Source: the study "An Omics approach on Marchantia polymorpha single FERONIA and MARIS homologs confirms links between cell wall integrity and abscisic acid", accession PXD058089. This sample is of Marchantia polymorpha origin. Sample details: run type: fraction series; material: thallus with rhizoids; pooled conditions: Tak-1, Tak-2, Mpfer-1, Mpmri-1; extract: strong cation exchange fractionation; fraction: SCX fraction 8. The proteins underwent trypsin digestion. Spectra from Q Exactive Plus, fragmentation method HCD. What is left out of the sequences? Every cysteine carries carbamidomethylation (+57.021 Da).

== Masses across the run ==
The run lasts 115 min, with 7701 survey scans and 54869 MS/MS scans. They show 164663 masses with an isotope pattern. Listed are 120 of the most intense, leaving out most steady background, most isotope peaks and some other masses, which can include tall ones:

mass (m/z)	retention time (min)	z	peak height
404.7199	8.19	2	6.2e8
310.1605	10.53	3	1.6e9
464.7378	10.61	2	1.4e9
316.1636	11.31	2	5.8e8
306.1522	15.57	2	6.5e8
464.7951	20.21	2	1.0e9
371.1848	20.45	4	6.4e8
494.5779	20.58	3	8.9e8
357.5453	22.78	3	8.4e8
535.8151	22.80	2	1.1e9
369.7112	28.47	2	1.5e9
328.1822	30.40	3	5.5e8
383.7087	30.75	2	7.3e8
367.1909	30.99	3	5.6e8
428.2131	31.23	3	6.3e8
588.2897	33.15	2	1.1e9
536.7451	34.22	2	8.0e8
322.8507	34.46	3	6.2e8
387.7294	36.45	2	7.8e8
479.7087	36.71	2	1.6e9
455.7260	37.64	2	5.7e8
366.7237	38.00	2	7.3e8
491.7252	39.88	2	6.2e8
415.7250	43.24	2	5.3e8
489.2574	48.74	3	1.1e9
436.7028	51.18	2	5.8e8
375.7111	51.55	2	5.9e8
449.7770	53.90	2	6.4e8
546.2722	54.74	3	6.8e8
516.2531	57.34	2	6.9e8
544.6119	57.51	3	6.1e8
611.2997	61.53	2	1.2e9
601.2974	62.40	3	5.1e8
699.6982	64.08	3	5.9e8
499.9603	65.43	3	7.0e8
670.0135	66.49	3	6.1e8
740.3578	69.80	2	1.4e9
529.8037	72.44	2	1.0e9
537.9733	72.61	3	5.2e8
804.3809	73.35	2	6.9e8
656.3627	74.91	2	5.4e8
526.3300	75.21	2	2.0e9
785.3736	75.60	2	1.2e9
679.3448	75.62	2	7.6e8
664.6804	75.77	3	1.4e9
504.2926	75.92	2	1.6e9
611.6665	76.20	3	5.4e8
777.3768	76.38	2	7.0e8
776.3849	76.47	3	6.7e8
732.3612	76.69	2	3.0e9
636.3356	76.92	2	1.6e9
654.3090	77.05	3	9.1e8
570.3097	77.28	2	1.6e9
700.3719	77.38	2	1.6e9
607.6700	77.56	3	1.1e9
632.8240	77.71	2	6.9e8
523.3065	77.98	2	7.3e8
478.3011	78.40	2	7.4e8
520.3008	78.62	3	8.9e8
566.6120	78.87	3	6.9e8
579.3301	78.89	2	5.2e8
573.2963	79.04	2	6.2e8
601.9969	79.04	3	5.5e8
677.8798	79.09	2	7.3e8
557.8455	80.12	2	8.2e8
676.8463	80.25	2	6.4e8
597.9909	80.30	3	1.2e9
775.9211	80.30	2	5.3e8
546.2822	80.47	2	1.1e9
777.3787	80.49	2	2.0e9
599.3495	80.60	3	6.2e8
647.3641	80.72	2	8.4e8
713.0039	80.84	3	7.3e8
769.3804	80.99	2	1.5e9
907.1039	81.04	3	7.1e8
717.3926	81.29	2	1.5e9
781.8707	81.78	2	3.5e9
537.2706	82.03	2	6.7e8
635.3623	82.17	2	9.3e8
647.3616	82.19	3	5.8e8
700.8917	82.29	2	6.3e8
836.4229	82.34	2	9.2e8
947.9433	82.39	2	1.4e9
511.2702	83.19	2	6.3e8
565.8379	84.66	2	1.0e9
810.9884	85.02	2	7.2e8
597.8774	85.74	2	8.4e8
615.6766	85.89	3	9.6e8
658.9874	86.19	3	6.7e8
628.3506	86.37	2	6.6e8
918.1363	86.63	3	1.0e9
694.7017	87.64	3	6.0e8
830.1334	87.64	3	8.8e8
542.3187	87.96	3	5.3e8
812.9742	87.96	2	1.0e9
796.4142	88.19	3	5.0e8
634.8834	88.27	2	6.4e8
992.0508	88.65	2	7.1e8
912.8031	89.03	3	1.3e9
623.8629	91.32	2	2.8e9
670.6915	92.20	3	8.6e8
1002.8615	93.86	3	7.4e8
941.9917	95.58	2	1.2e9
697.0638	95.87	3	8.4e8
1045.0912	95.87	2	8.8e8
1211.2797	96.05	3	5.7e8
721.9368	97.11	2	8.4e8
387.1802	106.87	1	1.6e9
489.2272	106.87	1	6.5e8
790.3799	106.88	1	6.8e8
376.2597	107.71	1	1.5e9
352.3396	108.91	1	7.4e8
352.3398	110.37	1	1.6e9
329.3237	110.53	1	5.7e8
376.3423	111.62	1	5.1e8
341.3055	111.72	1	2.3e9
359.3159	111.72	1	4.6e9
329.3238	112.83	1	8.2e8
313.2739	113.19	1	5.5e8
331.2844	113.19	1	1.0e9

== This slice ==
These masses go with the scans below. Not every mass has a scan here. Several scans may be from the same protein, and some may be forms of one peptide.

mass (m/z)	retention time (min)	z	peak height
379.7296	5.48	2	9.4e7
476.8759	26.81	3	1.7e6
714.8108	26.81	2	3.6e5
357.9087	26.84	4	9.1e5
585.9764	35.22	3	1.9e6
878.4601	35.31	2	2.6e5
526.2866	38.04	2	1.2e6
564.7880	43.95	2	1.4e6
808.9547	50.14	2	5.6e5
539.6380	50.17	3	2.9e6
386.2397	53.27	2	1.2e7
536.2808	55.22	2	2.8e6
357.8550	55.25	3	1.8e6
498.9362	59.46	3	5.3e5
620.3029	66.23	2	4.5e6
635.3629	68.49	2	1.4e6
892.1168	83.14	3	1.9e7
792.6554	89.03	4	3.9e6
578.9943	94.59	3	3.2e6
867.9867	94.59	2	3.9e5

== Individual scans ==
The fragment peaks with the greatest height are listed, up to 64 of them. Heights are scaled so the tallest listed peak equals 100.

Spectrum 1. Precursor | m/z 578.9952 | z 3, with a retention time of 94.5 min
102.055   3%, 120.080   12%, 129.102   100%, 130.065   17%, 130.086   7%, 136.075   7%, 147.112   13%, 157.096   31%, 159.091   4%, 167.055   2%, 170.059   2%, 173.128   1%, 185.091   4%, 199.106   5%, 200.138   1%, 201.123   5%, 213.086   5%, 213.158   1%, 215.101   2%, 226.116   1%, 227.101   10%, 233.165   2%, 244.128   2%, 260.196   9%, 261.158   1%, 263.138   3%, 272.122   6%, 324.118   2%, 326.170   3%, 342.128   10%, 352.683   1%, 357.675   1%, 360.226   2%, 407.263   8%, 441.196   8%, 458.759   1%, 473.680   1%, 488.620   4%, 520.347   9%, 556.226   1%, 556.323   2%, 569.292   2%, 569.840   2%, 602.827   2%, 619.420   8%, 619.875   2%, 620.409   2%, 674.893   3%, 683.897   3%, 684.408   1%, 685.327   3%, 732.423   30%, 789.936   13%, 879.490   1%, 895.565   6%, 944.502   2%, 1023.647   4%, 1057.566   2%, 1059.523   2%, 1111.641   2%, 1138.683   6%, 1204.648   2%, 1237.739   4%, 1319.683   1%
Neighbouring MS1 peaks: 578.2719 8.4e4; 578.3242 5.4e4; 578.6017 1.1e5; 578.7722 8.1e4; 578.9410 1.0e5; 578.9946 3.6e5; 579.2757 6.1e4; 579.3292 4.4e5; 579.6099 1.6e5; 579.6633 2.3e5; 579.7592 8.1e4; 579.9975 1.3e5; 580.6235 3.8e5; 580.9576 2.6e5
Best match: GVDPEVDKYLVLFLK (confidence 99%)
Fragment matches:
immonium E: 102.055
immonium F: 120.080
a2: 129.102
y1-NH3: 130.086
immonium Y: 136.075
y1: 147.112
b2: 157.096
internal-DP-CO: 185.091
internal-PE-CO: 199.106
internal-DP: 213.086
internal-LV: 213.158
internal-VD: 215.101
internal-PE: 227.101
internal-LF-CO: 233.165
a3: 244.128
y2: 260.196
internal-LF: 261.158
b3: 272.122
internal-DPE-H2O: 324.118
internal-PEV: 326.170
internal-DPE: 342.128
internal-VLF: 360.226
y3: 407.263
internal-VDPE: 441.196
y12+++: 488.620
y4: 520.347
internal-PEVDK: 569.292
y9++: 569.840
y5: 619.420
y11-H2O++: 674.893
y11++: 683.897
y12++: 732.423
y13++: 789.936
y7: 895.565
y8: 1023.647
y9: 1138.683
y10: 1237.739

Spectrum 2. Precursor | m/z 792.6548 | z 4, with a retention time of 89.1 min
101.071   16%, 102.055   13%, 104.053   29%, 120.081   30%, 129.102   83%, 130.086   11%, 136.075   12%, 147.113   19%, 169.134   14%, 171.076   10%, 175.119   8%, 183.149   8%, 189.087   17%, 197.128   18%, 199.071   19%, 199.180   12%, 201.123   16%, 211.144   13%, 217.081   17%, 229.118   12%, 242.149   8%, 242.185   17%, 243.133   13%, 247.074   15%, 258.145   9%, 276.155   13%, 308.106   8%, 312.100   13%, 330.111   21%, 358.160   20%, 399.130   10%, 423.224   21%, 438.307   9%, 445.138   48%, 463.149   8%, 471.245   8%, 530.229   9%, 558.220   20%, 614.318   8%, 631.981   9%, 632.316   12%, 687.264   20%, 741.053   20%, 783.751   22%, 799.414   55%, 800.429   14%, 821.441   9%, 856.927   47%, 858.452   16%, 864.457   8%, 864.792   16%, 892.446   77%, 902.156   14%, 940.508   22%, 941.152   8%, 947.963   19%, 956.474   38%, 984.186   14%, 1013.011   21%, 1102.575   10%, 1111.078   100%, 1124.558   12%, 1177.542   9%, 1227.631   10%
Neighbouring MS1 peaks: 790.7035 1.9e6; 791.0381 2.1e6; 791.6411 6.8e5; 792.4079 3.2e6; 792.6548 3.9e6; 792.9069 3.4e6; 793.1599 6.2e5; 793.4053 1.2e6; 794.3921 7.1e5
Best match: no reliable match

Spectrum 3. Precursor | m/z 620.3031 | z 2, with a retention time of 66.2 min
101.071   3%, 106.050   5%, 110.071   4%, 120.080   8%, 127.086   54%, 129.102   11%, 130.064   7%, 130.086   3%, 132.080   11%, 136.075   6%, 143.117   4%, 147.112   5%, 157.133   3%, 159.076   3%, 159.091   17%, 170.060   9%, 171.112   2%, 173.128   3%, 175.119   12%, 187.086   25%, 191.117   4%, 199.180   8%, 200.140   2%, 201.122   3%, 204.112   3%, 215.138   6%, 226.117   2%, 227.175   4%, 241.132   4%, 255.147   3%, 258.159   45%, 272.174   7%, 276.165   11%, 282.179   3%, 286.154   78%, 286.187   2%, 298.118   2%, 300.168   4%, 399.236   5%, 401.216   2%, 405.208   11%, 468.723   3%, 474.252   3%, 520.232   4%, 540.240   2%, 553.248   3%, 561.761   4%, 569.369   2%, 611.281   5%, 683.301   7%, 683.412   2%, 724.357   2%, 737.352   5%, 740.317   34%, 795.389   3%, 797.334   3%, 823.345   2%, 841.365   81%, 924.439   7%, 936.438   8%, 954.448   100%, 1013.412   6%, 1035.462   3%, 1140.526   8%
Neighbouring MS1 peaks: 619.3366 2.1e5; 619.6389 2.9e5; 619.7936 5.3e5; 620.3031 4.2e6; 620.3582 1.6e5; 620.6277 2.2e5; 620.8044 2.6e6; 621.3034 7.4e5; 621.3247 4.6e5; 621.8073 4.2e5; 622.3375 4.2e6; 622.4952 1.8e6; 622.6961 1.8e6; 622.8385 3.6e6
Best match: VWLTGYDETR (confidence 99%)
Fragment matches:
immonium Y: 136.075
internal-TG: 159.076
immonium W: 159.091
y1: 175.119
internal-LT: 215.138
a2: 258.159
internal-WL-CO: 272.174
y2: 276.165
b2: 286.154
internal-WL: 300.168
b3: 399.236
internal-WLT: 401.216
y3: 405.208
y8-H2O++: 468.723
y4: 520.232
y9-H2O++: 561.761
y5: 683.301
y6: 740.317
y7: 841.365
y8-H2O: 936.438
y8: 954.448
y9: 1140.526

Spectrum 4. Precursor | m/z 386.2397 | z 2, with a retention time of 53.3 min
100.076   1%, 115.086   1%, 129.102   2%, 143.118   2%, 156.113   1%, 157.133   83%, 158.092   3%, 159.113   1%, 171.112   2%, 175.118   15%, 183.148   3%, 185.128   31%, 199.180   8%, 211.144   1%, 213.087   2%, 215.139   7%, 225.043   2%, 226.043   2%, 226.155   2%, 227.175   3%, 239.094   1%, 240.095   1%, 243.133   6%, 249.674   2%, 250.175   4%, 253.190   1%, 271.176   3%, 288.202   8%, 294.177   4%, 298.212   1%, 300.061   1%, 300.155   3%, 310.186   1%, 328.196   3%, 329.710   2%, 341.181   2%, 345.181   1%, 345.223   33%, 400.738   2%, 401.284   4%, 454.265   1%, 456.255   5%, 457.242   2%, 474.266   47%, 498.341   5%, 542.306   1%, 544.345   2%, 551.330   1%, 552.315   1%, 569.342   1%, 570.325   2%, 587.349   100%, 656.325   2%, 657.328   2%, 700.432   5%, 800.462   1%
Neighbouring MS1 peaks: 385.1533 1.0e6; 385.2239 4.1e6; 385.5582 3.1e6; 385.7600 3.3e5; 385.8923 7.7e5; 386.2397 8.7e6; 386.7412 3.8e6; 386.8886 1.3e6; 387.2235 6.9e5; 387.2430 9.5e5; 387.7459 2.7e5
Best match: ALLEGLR (confidence 65%) / ALLEGIR (confidence 30%)
These differ only by I and L, which have the same mass.
Fragment matches for the first candidate:
internal-GL-CO: 143.118
a2: 157.133
y1-NH3: 158.092
internal-GL: 171.112
y1: 175.118
b2: 185.128
internal-LL-CO: 199.180
internal-LE-CO: 215.139
internal-LL: 227.175
internal-LE: 243.133
y2-NH3: 271.176
y2: 288.202
y5++: 294.177
b3: 298.212
internal-LEG: 300.155
y3-NH3: 328.196
y3: 345.223
y4-H2O: 456.255
y4-NH3: 457.242
y4: 474.266
y5-H2O: 569.342
y5-NH3: 570.325
y5: 587.349
y6: 700.432
Probably co-isolated: KPDLSDPILR (3+, m/z 385.22): b2 226.155, b3 341.181, y3 401.284, b4 454.265, y4 498.341, b6 656.325

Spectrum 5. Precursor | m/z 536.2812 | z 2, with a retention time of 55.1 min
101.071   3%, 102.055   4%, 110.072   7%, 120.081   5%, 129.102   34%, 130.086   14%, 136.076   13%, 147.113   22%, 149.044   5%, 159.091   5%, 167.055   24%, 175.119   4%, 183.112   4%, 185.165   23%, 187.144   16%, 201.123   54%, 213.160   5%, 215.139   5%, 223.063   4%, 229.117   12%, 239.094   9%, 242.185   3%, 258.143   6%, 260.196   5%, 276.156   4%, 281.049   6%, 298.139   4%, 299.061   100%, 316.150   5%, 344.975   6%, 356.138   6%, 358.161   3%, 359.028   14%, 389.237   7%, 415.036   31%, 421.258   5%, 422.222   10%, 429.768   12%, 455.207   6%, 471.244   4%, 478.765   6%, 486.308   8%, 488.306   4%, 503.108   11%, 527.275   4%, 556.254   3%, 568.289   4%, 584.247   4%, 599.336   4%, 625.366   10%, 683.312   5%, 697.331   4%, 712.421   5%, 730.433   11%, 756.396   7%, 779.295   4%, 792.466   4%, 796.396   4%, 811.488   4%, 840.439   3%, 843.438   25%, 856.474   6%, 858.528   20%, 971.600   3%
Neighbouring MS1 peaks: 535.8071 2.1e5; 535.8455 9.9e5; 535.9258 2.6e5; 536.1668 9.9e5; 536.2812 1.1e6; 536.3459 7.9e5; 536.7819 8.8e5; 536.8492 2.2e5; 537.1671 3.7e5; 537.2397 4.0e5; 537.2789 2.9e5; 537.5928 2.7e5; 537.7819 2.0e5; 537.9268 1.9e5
Best match: DLSMHVLEK (confidence 99%)
Fragment matches:
immonium E: 102.055
immonium H: 110.072
y1-H2O: 129.102
y1-NH3: 130.086
y1: 147.113
a2: 201.123
b2: 229.117
y2-H2O: 258.143
y2: 276.156
b3-H2O: 298.139
b3: 316.150
internal-SMH: 356.138
y3: 389.237
y7++: 422.222
internal-SMHV: 455.207
y8++: 478.765
y4: 488.306
p-H2O++: 527.275
a5: 556.254
b5: 584.247
y5: 625.366
b6: 683.312
y6: 756.396
b7: 796.396
y7: 843.438

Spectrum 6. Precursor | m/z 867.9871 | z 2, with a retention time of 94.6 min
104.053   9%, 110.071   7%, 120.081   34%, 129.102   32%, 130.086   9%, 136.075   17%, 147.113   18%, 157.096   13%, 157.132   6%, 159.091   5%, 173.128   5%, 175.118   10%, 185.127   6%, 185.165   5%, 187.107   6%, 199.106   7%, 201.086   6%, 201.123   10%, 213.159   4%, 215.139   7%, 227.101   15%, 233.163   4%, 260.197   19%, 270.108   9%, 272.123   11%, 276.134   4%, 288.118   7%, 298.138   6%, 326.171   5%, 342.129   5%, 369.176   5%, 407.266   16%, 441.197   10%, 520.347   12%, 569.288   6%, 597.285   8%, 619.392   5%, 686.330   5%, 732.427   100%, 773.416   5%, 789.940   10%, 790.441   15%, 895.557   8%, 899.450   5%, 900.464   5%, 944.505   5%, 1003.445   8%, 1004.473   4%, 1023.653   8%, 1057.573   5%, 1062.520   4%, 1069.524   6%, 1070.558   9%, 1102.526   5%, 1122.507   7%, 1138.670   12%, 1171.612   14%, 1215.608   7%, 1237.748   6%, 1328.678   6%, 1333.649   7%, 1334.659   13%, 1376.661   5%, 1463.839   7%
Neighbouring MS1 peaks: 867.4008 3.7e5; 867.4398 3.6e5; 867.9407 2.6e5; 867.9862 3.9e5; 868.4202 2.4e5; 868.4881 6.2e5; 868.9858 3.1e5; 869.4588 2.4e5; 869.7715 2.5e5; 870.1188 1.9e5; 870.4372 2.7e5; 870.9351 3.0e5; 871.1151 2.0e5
Same neutral mass as scan 1, at another charge and at about the same time. The peaks in common include scan 1's y3, y4, y7, y8, y9, y10, y12++ and y13++.
Best match: GVDPEVDKYLVLFLK (confidence 99%)
Fragment matches:
immonium F: 120.081
a2: 129.102
y1-NH3: 130.086
immonium Y: 136.075
y1: 147.113
b2: 157.096
internal-LV-CO: 185.165
internal-PE-CO: 199.106
internal-LV: 213.159
internal-PE: 227.101
y2: 260.197
b3: 272.123
internal-PEV: 326.171
internal-DPE: 342.129
b4: 369.176
y3: 407.266
internal-VDPE: 441.197
y4: 520.347
a6: 569.288
b6: 597.285
y12++: 732.427
y13++: 789.940
y13++ 13C: 790.441
y7: 895.557
y8: 1023.653
y9: 1138.670
b11: 1215.608
y10: 1237.748
y12: 1463.839

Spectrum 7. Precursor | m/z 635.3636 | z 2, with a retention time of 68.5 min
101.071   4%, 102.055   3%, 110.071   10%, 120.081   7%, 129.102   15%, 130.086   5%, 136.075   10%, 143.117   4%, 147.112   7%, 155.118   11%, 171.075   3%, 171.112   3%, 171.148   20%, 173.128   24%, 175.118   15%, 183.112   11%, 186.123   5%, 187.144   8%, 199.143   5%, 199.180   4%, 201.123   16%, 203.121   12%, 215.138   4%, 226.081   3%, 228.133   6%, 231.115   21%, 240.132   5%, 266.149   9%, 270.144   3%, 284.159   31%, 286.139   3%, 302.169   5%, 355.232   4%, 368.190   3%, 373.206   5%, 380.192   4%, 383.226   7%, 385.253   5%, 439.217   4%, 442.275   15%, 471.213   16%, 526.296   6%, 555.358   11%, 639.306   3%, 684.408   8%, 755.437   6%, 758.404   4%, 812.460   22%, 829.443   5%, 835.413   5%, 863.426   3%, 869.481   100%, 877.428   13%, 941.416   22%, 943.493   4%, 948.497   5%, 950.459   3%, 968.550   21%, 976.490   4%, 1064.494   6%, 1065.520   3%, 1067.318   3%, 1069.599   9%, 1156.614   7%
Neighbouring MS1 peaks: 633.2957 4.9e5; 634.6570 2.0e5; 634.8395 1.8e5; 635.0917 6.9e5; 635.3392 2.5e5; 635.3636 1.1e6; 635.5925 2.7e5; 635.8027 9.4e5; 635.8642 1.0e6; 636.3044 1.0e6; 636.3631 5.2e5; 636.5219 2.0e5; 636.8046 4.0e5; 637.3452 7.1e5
Best match: LSTVGGAEIGPLR (confidence 99%)
Fragment matches:
immonium E: 102.055
internal-IG-CO: 143.117
internal-IG: 171.112
a2: 173.128
y1: 175.118
b2-H2O: 183.112
b2: 201.123
b3-H2O: 284.159
b3: 302.169
b4-H2O: 383.226
y3: 385.253
y4: 442.275
y11-H2O++: 526.296
y5: 555.358
y6: 684.408
y7: 755.437
y8: 812.460
y9: 869.481
y10: 968.550
y11: 1069.599
y12: 1156.614

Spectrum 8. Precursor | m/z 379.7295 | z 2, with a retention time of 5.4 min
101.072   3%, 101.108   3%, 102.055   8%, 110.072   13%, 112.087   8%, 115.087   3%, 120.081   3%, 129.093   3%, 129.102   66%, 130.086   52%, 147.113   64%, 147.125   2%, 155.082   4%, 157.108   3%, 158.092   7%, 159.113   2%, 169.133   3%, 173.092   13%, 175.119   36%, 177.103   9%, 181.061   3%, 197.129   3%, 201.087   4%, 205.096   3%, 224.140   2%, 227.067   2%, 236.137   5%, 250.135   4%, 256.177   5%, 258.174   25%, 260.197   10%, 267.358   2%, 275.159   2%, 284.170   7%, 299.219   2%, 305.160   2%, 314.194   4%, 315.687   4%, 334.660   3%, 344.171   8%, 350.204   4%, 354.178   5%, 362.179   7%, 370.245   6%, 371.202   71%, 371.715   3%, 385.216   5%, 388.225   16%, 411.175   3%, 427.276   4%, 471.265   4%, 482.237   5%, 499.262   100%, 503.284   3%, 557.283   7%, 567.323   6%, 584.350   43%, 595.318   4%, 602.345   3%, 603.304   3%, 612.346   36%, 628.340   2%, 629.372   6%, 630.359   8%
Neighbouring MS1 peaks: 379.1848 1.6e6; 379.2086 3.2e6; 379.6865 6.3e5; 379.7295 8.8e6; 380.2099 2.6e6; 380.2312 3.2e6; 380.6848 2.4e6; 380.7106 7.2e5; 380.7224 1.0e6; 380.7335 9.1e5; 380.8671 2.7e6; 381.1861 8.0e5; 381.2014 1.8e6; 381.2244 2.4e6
Best match: no peptide assigned

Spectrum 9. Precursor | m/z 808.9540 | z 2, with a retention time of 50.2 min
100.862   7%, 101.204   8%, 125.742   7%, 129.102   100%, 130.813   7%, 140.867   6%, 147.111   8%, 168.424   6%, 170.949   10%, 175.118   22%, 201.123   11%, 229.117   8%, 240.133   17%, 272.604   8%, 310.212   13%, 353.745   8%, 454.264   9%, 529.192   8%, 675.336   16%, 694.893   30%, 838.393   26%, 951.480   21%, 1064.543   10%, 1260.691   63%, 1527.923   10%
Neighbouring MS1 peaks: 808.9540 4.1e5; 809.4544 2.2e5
Best match: VEKPVLLYGQAGQSK (confidence 99%)
Fragment matches:
y1-H2O: 129.102
y1: 147.111
a2: 201.123
b2: 229.117
internal-PVL: 310.212
b4: 454.264
y7: 675.336
y13++: 694.893
y8: 838.393
y9: 951.480
y12: 1260.691

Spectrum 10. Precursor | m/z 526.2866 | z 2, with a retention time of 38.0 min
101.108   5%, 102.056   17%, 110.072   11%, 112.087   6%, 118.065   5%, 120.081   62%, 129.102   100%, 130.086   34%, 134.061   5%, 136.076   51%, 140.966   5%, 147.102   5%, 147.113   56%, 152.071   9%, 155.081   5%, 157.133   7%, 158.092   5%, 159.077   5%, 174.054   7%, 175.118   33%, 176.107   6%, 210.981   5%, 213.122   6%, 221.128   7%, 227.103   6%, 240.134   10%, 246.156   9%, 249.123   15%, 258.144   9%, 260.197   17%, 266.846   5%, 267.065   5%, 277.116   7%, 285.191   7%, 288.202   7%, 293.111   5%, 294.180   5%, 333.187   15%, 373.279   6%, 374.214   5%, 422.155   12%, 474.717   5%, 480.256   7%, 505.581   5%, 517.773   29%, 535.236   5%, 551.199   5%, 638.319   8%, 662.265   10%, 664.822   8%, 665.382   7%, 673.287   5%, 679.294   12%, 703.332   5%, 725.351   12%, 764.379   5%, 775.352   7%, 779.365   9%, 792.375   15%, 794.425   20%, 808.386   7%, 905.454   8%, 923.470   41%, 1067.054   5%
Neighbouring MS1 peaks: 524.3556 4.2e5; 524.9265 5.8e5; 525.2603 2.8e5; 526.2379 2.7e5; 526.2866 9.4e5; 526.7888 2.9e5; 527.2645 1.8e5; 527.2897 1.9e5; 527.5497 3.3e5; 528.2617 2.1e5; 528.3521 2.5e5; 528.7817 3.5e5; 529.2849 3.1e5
Best match: KEEYEILK (confidence 99%)
Fragment matches:
a1: 101.108
immonium E: 102.056
y1-H2O: 129.102
y1-NH3: 130.086
immonium Y: 136.076
y1: 147.113
b2-H2O: 240.134
b2: 258.144
y2: 260.197
internal-EY: 293.111
y3: 373.279
internal-EEY: 422.155
p-NH3++: 517.773
internal-EYEI: 535.236
internal-EEYE: 551.199
b5-NH3: 662.265
y5: 665.382
b5: 679.294
a6: 764.379
b6-NH3: 775.352
b6: 792.375
y6: 794.425
b7: 905.454
y7: 923.470

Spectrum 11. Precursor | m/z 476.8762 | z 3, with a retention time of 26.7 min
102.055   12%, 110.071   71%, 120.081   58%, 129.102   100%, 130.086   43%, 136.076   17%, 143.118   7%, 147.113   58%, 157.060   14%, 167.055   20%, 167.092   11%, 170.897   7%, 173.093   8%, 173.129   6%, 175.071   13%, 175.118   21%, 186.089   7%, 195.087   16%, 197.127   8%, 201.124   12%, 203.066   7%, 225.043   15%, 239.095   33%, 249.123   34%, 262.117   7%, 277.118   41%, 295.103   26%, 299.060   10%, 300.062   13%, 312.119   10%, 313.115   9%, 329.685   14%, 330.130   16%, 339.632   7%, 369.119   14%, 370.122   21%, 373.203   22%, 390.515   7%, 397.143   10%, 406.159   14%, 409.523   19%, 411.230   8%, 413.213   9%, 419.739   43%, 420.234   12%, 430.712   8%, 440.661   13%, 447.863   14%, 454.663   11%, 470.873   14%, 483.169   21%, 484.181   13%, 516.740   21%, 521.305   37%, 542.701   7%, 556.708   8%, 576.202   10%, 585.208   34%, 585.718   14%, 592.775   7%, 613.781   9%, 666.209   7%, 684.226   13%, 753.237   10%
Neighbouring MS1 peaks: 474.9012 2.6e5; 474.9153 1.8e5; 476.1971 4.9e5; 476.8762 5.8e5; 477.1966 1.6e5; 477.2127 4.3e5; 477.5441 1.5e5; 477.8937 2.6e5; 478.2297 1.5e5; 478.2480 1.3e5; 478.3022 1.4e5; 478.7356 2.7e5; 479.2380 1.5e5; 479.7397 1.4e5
Best match: SDGHGDDSHGFGLK (confidence 99%)
Fragment matches:
immonium H: 110.071
immonium F: 120.081
y1-H2O: 129.102
y1-NH3: 130.086
y1: 147.113
internal-GH-CO: 167.092
a2: 175.071
internal-GH: 195.087
b2: 203.066
internal-GFG: 262.117
y6++: 329.685
y7++: 373.203
y11+++: 390.515
b4: 397.143
y12+++: 409.523
y8++: 430.712
y13+++: 447.863
b9++: 454.663
p-H2O+++: 470.873
b10++: 483.169
y10++: 516.740
y5: 521.305
b11++: 556.708
b12-H2O++: 576.202
b12++: 585.208
y12++: 613.781
b7-H2O: 666.209
b7: 684.226
b8-H2O: 753.237

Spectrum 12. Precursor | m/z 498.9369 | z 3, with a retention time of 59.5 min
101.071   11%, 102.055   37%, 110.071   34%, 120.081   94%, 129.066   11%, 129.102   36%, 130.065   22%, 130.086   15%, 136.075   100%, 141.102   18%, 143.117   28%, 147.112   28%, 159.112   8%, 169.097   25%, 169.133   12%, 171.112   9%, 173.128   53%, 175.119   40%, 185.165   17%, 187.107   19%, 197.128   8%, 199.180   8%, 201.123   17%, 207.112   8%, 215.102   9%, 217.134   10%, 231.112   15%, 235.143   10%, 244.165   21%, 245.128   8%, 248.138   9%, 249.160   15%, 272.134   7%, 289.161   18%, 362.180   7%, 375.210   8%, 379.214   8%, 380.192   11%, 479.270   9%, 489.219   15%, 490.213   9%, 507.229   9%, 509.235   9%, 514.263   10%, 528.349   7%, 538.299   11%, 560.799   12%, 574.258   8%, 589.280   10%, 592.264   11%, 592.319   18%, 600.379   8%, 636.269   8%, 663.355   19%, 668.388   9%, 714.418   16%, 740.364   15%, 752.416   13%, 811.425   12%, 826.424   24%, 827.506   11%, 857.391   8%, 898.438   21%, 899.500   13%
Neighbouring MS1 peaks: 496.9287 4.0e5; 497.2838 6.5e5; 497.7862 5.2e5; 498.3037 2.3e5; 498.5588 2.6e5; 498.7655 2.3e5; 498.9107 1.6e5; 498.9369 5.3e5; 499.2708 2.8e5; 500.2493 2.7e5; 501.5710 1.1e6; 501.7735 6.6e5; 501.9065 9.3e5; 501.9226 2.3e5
Best match: QFVYSLNDGKVPK (confidence 85%)
Fragment matches:
a1: 101.071
immonium F: 120.081
y1-H2O: 129.102
y1-NH3: 130.086
immonium Y: 136.075
y1: 147.112
y2: 244.165
a2: 248.138
y7++: 379.214
y9++: 479.270
y5: 528.349
y10++: 560.799

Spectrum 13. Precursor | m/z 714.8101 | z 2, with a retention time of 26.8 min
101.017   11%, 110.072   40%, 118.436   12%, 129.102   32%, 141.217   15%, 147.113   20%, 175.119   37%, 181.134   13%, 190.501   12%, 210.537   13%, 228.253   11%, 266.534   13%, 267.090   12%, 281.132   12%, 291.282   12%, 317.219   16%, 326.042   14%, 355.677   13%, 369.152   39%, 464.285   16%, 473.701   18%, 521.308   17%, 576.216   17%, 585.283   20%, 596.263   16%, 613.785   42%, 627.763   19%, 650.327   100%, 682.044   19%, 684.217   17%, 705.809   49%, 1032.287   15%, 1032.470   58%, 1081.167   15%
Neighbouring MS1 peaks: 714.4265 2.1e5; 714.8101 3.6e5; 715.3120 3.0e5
Same neutral mass as scan 11, in a different charge state and at about the same time. The peaks in common include scan 11's b7, y1, y5 and y12++.
Best match: SDGHGDDSHGFGLK (confidence 99%)
Fragment matches:
immonium H: 110.072
y1-H2O: 129.102
y1: 147.113
y3: 317.219
y4: 464.285
y5: 521.308
b12-H2O++: 576.216
y12++: 613.785
b7: 684.217
p-H2O++: 705.809
y10: 1032.470

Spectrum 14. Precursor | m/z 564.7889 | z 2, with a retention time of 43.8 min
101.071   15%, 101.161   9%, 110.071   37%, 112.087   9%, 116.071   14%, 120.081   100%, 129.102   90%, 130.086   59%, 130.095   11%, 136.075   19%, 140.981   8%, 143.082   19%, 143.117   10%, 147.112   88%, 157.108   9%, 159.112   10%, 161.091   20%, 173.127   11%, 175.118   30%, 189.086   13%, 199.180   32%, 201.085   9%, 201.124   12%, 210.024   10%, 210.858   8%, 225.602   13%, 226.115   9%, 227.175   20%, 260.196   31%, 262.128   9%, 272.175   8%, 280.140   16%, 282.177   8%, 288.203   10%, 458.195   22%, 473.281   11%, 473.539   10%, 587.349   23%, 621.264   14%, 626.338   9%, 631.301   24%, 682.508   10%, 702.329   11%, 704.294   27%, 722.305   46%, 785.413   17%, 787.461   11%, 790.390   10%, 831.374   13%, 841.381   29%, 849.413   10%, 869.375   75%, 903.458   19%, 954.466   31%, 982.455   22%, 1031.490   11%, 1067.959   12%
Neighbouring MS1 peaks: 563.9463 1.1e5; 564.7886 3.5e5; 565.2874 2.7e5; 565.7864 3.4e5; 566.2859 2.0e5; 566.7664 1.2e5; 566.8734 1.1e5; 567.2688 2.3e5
Best match: RGEDYTFIK (confidence 99%)
Fragment matches:
immonium R-NH3: 112.087
immonium F: 120.081
y1-H2O: 129.102
y1-NH3: 130.086
immonium Y: 136.075
y1: 147.112
y2: 260.196
b4: 458.195
b5: 621.264
b6-H2O: 704.294
b6: 722.305
a7: 841.381
b7: 869.375
y8-H2O: 954.466
b8: 982.455

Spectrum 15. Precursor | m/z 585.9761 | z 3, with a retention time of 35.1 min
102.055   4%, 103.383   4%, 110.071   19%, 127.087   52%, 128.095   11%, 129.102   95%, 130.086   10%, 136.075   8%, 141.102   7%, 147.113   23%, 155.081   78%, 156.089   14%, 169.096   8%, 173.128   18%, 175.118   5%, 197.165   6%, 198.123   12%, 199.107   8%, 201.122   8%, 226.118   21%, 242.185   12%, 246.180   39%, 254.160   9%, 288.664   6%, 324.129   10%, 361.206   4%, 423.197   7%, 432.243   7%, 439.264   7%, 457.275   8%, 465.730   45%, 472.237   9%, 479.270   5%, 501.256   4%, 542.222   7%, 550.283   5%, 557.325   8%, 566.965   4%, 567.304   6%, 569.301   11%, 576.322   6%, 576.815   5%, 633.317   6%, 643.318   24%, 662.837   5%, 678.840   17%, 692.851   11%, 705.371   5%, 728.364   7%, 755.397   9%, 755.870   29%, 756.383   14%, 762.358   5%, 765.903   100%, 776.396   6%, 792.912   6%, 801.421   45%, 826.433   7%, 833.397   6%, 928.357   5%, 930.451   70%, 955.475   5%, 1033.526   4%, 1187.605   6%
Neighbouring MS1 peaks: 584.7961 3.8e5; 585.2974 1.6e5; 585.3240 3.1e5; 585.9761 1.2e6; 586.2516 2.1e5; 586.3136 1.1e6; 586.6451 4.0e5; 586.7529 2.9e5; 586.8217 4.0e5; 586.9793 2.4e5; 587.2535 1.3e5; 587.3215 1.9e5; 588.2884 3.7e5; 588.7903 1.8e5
Best match: GPAPRPPQEASVHADVK (confidence 99%)
Fragment matches:
immonium E: 102.055
immonium H: 110.071
a2: 127.087
y1-H2O: 129.102
y1-NH3: 130.086
internal-PA-CO: 141.102
y1: 147.113
b2: 155.081
internal-PA: 169.096
a3: 198.123
b3: 226.118
y2: 246.180
internal-PR: 254.160
b6++: 288.664
internal-HAD: 324.129
y3: 361.206
internal-VHAD: 423.197
y4: 432.243
b5: 479.270
b10++: 501.256
y16+++: 566.965
y16+++ 13C: 567.304
y5: 569.301
b6: 576.322
b13++: 662.837
y7: 755.397
b15++: 755.870
y14++: 765.903
y15-NH3++: 792.912
b8: 801.421
y8: 826.433
y9: 955.475
b12: 1187.605
Probably co-isolated: KIPAELSEER (2+, m/z 586.32): y1 175.118, b2 242.185, y5 633.317, y6 762.358, y7 833.397, y8 930.451

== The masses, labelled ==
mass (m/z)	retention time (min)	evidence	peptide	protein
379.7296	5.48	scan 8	unassigned	-
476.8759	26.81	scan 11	SDGHGDDSHGFGLK	DUF647 domain-containing protein (A0A176VFG0)
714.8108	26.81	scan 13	SDGHGDDSHGFGLK	DUF647 domain-containing protein (A0A176VFG0)
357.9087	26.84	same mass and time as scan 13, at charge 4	SDGHGDDSHGFGLK	DUF647 domain-containing protein (A0A176VFG0)
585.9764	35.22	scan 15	GPAPRPPQEASVHADVK	TBC1 domain family member 15 (A0AAF6BU42)
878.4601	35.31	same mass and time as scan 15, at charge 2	GPAPRPPQEASVHADVK	TBC1 domain family member 15 (A0AAF6BU42)
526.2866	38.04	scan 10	KEEYEILK	TBC1 domain family member 15 (A0AAF6BU42)
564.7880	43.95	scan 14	RGEDYTFIK	protein-serine/threonine phosphatase (A0A176W298)
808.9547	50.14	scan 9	VEKPVLLYGQAGQSK	protein-serine/threonine phosphatase (A0A176W298)
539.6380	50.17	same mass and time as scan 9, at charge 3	VEKPVLLYGQAGQSK	protein-serine/threonine phosphatase (A0A176W298)
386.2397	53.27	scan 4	ALLEGLR (I or L uncertain)	DUF647 domain-containing protein (A0A176VFG0)
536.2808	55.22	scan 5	DLSMHVLEK	TBC1 domain family member 15 (A0AAF6BU42)
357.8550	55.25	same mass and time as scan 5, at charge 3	DLSMHVLEK	TBC1 domain family member 15 (A0AAF6BU42)
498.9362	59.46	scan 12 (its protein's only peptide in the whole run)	QFVYSLNDGKVPK	YbaK/aminoacyl-tRNA synthetase-associated domain-containing protein (A0A176WAF7) (rests on one peptide)
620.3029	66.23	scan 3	VWLTGYDETR	Autophagy-related protein 3 (A0AAF6BYL4)
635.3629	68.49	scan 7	LSTVGGAEIGPLR	protein-serine/threonine phosphatase (A0A176W298)
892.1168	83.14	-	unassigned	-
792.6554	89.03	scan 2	unassigned	-
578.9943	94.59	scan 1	GVDPEVDKYLVLFLK	Autophagy-related protein 3 (A0AAF6BYL4)
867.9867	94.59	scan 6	GVDPEVDKYLVLFLK	Autophagy-related protein 3 (A0AAF6BYL4)

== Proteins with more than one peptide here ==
- Scans 1, 3 and 6: 2 peptides of Autophagy-related protein 3 (Mp_7g11950, A0AAF6BYL4). These scans cover residues 215-224 and 280-294 of its 318 residues.
- Scans 4, 11 and 13: 2 peptides of DUF647 domain-containing protein (AXG93_625s1260, A0A176VFG0). These scans cover residues 504-517 and 535-541 of its 560 residues.
- Scans 5, 10 and 15: 3 peptides of TBC1 domain family member 15 (Mp_6g20270, A0AAF6BU42). These scans cover residues 282-290, 321-337 and 491-498 of its 753 residues.
- Scans 7, 9 and 14: 3 peptides of protein-serine/threonine phosphatase (AXG93_3817s1250, A0A176W298). These scans cover residues 190-213 and 353-365 of its 581 residues.